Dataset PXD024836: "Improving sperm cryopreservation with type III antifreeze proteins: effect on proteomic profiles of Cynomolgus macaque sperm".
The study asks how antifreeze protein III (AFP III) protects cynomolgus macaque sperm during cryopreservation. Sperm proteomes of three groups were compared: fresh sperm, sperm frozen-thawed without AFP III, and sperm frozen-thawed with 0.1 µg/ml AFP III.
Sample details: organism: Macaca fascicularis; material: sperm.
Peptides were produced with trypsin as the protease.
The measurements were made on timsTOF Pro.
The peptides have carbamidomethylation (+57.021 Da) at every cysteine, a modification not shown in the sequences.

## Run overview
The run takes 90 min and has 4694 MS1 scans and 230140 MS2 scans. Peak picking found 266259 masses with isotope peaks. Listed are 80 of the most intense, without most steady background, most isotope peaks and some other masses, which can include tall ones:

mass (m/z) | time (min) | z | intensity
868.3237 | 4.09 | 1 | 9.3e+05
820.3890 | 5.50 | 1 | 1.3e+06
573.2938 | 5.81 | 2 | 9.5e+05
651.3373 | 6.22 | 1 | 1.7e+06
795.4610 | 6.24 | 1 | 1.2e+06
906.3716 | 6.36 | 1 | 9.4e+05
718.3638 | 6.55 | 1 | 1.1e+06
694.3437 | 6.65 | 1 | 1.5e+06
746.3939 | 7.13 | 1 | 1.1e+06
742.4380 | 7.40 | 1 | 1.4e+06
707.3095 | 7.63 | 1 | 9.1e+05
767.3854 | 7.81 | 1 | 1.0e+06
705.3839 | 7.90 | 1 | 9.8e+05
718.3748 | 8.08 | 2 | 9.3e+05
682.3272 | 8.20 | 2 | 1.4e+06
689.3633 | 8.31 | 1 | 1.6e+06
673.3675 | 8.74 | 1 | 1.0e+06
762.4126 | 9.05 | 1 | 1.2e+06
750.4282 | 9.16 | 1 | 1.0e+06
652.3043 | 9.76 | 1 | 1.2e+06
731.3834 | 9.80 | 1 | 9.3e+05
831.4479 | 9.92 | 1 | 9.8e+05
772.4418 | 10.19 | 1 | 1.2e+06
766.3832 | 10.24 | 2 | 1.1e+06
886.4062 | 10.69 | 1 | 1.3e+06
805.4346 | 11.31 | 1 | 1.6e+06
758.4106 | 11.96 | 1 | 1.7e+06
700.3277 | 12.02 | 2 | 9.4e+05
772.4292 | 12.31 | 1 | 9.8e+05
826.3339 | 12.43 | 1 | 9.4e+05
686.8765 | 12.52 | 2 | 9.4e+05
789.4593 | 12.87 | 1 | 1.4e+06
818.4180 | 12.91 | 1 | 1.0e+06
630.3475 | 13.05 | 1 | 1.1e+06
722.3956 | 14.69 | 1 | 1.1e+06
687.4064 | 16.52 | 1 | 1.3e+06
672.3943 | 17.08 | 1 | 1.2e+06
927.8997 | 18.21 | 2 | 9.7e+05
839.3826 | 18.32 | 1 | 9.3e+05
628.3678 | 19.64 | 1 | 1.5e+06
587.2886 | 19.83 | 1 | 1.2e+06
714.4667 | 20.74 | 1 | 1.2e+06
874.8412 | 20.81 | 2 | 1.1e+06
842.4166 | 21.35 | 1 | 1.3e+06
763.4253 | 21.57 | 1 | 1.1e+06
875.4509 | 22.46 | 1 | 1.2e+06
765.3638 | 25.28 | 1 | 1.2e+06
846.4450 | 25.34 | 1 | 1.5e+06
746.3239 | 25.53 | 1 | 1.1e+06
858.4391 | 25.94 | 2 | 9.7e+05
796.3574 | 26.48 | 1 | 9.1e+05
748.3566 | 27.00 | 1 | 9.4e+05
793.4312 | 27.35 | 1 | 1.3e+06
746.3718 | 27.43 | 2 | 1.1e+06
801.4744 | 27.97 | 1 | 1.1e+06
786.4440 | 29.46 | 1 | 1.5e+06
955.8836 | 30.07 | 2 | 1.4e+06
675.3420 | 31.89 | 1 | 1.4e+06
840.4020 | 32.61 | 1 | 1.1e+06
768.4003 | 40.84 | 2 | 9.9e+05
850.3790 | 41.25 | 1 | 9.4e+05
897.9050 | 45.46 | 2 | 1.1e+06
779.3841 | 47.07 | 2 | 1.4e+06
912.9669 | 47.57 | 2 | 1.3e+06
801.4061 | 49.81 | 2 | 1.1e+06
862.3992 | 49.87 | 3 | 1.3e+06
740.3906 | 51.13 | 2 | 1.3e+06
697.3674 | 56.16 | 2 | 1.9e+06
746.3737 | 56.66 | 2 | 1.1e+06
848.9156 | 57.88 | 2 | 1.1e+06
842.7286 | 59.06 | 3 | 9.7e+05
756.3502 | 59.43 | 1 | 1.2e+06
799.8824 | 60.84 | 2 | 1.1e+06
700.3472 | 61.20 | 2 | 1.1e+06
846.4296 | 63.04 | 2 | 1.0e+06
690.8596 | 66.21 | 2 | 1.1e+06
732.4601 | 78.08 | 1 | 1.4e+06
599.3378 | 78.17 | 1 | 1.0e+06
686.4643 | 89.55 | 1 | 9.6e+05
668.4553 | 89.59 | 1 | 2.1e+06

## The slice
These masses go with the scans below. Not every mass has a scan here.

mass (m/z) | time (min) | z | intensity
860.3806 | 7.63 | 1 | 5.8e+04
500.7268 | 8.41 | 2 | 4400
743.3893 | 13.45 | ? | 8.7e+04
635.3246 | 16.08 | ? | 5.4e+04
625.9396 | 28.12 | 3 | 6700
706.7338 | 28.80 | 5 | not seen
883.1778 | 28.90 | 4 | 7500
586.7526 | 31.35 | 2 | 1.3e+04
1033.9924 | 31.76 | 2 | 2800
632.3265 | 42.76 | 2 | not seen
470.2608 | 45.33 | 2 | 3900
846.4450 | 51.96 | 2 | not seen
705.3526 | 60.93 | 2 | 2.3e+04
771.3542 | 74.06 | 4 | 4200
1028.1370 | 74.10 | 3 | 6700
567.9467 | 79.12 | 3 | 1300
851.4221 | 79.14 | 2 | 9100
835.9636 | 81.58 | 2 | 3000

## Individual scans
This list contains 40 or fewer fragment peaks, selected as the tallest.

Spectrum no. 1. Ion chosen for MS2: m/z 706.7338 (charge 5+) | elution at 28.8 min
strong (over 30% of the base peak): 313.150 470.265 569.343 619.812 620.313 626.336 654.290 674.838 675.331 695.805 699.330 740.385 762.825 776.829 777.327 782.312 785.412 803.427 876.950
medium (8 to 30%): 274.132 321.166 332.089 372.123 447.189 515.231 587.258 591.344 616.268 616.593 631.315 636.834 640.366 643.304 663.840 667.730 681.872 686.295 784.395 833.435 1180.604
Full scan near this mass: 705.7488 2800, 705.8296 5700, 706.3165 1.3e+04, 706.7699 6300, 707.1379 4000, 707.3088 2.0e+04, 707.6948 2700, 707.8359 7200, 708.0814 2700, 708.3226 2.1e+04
Sequences that fit:
#1 SEAAHPTTPHSASDYPQSVSLQSGPGHYAVPTPR: 0.90
Marked peaks: b15^2+ M+1 at 777.327, b15^2+ at 776.829, y7 at 803.427, y13-H2O^2+ at 674.838, y4 at 470.265, y13-NH3^2+ at 675.331, y12^2+ M+1 at 620.313, internal PQS at 313.150, y12^2+ at 619.812, y17^2+ at 876.950, y7-H2O at 785.412, y5 at 569.343, y14^2+ at 740.385, y6 at 640.366, y16^2+ at 833.435, b14-H2O^2+ at 686.295, b10^2+ at 515.231

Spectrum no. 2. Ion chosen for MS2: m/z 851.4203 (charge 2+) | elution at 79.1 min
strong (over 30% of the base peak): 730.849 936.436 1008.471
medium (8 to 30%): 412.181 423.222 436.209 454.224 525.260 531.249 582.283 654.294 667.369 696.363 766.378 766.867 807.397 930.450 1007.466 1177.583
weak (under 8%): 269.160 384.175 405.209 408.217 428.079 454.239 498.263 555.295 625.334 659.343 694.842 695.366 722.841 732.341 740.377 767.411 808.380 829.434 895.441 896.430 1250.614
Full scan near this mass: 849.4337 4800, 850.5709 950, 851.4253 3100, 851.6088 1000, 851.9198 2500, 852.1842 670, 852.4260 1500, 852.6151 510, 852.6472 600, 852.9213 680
Sequences that fit:
#1 LGAPDAGLAEYLFDIH: 0.99
Marked peaks: y13^2+ at 730.849, y7 at 936.436, y10 at 1177.583, y8 at 1007.466, b6 at 525.260, b5 at 454.224, b7 at 582.283, y4 at 531.249, y6 at 807.397, a8 at 667.369, b5-H2O at 436.209, b8 at 695.366, y2 at 269.160, b10 at 895.441

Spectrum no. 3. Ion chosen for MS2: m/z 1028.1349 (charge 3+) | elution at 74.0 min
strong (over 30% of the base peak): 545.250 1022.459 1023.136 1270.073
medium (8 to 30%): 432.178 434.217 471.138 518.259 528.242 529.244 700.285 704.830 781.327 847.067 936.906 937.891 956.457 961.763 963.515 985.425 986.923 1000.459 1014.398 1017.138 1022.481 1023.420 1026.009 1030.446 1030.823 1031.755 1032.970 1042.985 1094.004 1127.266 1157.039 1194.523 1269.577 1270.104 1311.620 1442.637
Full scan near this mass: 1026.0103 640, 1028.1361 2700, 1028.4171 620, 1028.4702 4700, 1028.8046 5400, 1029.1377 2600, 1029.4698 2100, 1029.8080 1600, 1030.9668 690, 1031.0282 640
Sequences that fit:
#1 LSTDQPEEVLVNVVGALGECCQEHENR: 0.60
#2 none of these: 0.40
Marked peaks: b5 at 545.250, y22^2+ M+1 at 1270.073, p-NH3^3+ at 1022.459, y22^2+ at 1269.577

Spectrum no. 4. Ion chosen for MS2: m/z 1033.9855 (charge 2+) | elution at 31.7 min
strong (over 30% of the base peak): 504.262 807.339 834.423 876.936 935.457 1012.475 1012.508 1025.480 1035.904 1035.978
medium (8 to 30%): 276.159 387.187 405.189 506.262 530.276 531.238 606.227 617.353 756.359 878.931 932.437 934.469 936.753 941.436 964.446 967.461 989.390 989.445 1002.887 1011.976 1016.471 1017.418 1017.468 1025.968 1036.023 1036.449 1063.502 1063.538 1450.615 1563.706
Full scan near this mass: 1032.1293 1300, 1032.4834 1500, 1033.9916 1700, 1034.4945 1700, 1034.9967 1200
Sequences that fit: none found

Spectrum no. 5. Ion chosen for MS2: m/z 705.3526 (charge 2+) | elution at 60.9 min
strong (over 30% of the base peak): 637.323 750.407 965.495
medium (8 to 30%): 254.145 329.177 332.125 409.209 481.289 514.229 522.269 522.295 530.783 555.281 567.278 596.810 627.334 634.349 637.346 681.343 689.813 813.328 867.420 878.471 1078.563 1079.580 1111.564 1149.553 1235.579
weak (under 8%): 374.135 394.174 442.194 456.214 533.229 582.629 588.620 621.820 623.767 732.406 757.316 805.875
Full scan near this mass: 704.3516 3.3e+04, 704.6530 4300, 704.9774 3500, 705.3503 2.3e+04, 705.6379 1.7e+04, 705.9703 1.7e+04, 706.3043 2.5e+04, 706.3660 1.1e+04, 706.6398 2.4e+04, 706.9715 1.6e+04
Sequences that fit:
#1 AEMLSQLDLFSR: 0.99
Marked peaks: y8 at 965.495, y5 at 637.323, y6 at 750.407, b3 at 332.125, y7 at 878.471, y4 at 522.295, y3 at 409.209, y9-H2O^2+ at 530.783, y9 at 1078.563, internal LSQ at 329.177, b5-H2O at 514.229, b11 at 1235.579, y6-H2O at 732.406

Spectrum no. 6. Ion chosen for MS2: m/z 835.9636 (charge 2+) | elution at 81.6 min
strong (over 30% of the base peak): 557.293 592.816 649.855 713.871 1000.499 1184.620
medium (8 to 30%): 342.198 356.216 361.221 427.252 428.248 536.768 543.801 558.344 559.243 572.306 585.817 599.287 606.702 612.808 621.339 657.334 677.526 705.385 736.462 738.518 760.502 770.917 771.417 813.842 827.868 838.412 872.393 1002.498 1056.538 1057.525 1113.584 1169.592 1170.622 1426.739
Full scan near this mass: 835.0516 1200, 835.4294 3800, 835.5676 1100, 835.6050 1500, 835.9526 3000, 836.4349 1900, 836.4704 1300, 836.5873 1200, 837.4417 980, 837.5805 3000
Sequences that fit:
#1 KPPTFGDASVIALELL: 0.70
#2 none of these: 0.30
Marked peaks: b14^2+ at 713.871, b12^2+ at 592.816, b12 at 1184.620, b11^2+ at 557.293, b10 at 1000.499, y5 at 558.344, internal IALE at 427.252, b11 at 1113.584, y3-H2O at 356.216, b14 at 1426.739

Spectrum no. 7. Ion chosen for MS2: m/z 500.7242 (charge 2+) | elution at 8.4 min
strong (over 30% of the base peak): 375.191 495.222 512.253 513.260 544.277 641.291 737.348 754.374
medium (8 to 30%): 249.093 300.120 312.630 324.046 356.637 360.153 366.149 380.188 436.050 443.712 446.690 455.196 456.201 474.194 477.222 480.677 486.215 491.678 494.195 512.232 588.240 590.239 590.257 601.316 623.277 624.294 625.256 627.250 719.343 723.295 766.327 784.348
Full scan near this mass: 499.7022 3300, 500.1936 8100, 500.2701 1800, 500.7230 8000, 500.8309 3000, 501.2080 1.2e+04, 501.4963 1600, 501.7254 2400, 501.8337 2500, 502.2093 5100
Sequences that fit:
#1 DMLEHGGNK: 0.99
Marked peaks: y7 at 754.374, y6 at 641.291, y5-NH3 at 495.222, y5 at 512.253, y4 at 375.191, y7-NH3 at 737.348, internal LEH at 380.188, y6-H2O at 623.277, internal HGGN at 366.149, b3 at 360.153

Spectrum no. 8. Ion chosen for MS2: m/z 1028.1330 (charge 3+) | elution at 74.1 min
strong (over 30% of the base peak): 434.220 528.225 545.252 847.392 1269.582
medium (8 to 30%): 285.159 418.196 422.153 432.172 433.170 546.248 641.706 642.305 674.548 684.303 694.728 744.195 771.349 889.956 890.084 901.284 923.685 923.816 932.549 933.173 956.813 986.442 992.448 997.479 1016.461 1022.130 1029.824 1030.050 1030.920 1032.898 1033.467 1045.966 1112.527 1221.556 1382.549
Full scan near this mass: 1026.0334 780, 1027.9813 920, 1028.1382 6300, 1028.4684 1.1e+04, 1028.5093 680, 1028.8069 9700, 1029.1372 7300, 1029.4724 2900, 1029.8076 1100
Sequences that fit:
#1 LSTDQPEEVLVNVVGALGECCQEHENR: 0.60
#2 none of these: 0.40
Marked peaks: y22^2+ at 1269.582, b5 at 545.252, b5-NH3 at 528.225, y3 at 418.196, p-H2O^3+ at 1022.130, internal STDQ at 432.172, b7 at 771.349, y18-H2O^2+ at 1033.467, b10 at 1112.527, y5 at 684.303, b6 at 642.305

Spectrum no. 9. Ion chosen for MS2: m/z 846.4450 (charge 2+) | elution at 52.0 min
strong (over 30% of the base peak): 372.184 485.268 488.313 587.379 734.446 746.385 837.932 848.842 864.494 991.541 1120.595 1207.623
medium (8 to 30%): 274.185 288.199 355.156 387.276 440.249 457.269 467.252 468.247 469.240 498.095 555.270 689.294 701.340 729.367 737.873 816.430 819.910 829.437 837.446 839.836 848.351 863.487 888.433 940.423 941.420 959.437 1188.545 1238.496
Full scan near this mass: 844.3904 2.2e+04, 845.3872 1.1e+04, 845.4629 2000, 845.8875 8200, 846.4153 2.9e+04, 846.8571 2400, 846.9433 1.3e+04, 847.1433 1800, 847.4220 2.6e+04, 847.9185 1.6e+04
Sequences that fit:
#1 TVGNLSEQEFVTIVR: 0.99
Marked peaks: y10 at 1207.623, y8 at 991.541, y13^2+ at 746.385, p-NH3^2+ at 837.932, y6 at 734.446, y9 at 1120.595, y4 at 488.313, b4 at 372.184, b5 at 485.268, y5 at 587.379, y2 at 274.185, b5-H2O at 467.252, y7 at 863.487, b7 at 701.340, b5-NH3 at 468.247, a5 at 457.269, y13-NH3^2+ at 737.873, p-H2O^2+ at 837.446, b9-NH3 at 941.420, b9-H2O at 940.423, b4-NH3 at 355.156, y3 at 387.276, b6-NH3 at 555.270

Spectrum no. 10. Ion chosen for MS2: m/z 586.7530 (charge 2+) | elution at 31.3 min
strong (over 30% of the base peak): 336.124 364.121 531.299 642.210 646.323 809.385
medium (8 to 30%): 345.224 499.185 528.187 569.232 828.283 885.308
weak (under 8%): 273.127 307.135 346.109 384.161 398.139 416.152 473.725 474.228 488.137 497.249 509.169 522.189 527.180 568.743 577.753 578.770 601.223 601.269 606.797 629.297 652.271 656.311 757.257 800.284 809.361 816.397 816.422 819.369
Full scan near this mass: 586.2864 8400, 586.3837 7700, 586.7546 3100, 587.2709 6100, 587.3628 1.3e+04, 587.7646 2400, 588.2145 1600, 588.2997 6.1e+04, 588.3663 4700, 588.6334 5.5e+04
Sequences that fit:
#1 [Gln->pyro-Glu]-QDHYDWGLR: 0.99
Marked peaks: y4 at 531.299, y5 at 646.323, y6 at 809.385, b5 at 642.210, b3 at 364.121, a3 at 336.124, a4 at 499.185, y3 at 345.224, b7 at 885.308, b6 at 828.283, b3-H2O at 346.109, b4-H2O at 509.169, p-H2O^2+ at 577.753, internal DHY at 416.152, y5-NH3 at 629.297, y7^2+ at 473.725, b4 at 527.180

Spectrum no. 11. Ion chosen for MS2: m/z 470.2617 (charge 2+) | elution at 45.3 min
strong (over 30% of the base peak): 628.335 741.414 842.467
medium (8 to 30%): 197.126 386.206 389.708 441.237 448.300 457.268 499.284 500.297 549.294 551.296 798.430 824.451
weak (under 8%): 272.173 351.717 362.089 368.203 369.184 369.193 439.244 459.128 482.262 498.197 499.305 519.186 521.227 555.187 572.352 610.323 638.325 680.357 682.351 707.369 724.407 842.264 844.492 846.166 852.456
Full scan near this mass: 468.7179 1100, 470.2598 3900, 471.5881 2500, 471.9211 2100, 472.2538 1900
Sequences that fit:
#1 PTLEINPR: 0.99
Marked peaks: y7 at 842.467, y6 at 741.414, y5 at 628.335, b4 at 441.237, y7-H2O at 824.451, internal TLEI at 457.268, y4 at 499.305, y3-H2O at 368.203, y5-H2O at 610.323, y2 at 272.173, y3-NH3 at 369.184, y6-NH3 at 724.407

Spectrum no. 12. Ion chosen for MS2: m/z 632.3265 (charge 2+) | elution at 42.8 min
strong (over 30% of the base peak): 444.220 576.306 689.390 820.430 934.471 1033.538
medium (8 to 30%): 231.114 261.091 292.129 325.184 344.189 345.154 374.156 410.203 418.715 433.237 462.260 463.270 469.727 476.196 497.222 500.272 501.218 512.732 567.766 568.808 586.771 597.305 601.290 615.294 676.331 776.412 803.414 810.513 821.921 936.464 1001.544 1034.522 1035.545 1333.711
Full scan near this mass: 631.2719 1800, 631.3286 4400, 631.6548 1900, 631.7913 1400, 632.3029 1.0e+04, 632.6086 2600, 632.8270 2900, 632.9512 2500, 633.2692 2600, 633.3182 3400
Sequences that fit:
#1 VMVNMLNSLSR: 0.99
Marked peaks: y8 at 934.471, y9 at 1033.538, y6 at 689.390, y7 at 820.430, y5 at 576.306, b4 at 444.220, b2 at 231.114, y4 at 462.260, internal MVN at 345.154, internal MVNM at 476.196

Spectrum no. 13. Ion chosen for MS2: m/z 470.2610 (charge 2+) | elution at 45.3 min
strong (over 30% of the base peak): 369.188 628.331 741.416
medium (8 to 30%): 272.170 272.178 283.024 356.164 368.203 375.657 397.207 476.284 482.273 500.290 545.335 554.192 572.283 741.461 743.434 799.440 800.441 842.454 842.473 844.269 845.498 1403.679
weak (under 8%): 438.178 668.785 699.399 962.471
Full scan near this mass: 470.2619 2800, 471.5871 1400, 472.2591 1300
The same precursor as scan 11 and at about the same time. Recurring here: that scan's y2, y5, y6 and y7.
Sequences that fit:
#1 PTLEINPR: 0.99
Marked peaks: y6 at 741.416, y5 at 628.331, y3-NH3 at 369.188, y7 at 842.473, y2 at 272.170, y3-H2O at 368.203, y4-NH3 at 482.273

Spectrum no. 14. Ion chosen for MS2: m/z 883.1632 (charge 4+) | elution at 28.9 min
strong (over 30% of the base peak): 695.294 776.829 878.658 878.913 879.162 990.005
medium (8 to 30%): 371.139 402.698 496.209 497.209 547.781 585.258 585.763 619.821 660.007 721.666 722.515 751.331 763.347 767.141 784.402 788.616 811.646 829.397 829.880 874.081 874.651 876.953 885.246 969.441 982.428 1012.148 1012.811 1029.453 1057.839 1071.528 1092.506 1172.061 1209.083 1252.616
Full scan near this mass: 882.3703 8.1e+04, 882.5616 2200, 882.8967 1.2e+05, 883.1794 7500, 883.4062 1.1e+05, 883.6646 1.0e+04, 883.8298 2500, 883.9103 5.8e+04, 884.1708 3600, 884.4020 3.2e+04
Same neutral mass as scan 1, in a different charge state and at about the same time. The peaks in common include that scan's b15^2+, y12^2+ and y17^2+.
Sequences that fit:
#1 SEAAHPTTPHSASDYPQSVSLQSGPGHYAVPTPR: 0.90
Marked peaks: p-NH3^4+ M+1 at 879.162, b14^2+ at 695.294, p-H2O^4+ at 878.658, b15^2+ at 776.829, p-NH3^4+ at 878.913, y17^2+ at 876.953, y22^2+ at 1172.061, b10 at 1029.453, y29^3+ at 1012.148, b19^2+ at 982.428, y12^2+ at 619.821, b12-H2O^2+ M+1 at 585.763, b12-H2O^2+ at 585.258, y10^2+ at 547.781, b5 at 496.209, y30^3+ at 1057.839, y19^3+ at 660.007

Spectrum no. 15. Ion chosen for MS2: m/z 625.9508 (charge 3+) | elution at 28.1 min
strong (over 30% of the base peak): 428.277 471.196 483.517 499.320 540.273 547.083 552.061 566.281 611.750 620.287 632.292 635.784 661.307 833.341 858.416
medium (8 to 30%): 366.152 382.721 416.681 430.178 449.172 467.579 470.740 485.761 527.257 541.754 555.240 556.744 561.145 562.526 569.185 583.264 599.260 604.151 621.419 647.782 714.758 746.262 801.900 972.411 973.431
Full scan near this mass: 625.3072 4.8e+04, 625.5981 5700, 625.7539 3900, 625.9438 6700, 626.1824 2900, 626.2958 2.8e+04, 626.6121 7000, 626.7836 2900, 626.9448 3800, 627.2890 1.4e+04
Sequences that fit: none found

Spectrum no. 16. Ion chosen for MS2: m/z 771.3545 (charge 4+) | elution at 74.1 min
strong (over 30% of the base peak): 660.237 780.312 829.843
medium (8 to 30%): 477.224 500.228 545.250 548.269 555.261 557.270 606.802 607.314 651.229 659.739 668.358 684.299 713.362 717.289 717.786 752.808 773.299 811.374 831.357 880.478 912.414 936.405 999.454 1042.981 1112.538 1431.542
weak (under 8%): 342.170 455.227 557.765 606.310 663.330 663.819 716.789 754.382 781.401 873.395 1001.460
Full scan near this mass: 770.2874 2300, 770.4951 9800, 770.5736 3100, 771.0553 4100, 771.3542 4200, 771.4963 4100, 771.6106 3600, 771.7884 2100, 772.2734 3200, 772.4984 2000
Sequences that fit:
#1 LSTDQPEEVLVNVVGALGECCQEHENR: 0.90
Marked peaks: y13^2+ at 780.312, y14^2+ at 829.843, b5 at 545.250, b10 at 1112.538, b9 at 999.454, y16^2+ at 936.405, y10^2+ at 659.739, y5 at 684.299, y4 at 555.261, y11 at 1431.542, y10-NH3^2+ at 651.229

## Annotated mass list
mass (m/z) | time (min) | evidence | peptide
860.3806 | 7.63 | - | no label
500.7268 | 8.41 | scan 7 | DMLEHGGNK
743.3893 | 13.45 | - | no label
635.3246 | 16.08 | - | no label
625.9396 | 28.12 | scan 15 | no label
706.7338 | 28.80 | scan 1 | SEAAHPTTPHSASDYPQSVSLQSGPGHYAVPTPR
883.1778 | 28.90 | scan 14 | SEAAHPTTPHSASDYPQSVSLQSGPGHYAVPTPR
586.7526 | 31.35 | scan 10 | [Gln->pyro-Glu]-QDHYDWGLR
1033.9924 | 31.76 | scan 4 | no label
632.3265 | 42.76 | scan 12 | VMVNMLNSLSR
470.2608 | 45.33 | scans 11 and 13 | PTLEINPR
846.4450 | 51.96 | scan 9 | TVGNLSEQEFVTIVR
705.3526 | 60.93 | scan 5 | AEMLSQLDLFSR
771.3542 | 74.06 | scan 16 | LSTDQPEEVLVNVVGALGECCQEHENR
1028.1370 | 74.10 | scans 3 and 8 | LSTDQPEEVLVNVVGALGECCQEHENR (uncertain)
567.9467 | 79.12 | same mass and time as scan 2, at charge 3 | LGAPDAGLAEYLFDIH
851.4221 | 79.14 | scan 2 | LGAPDAGLAEYLFDIH
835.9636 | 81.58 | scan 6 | KPPTFGDASVIALELL (uncertain)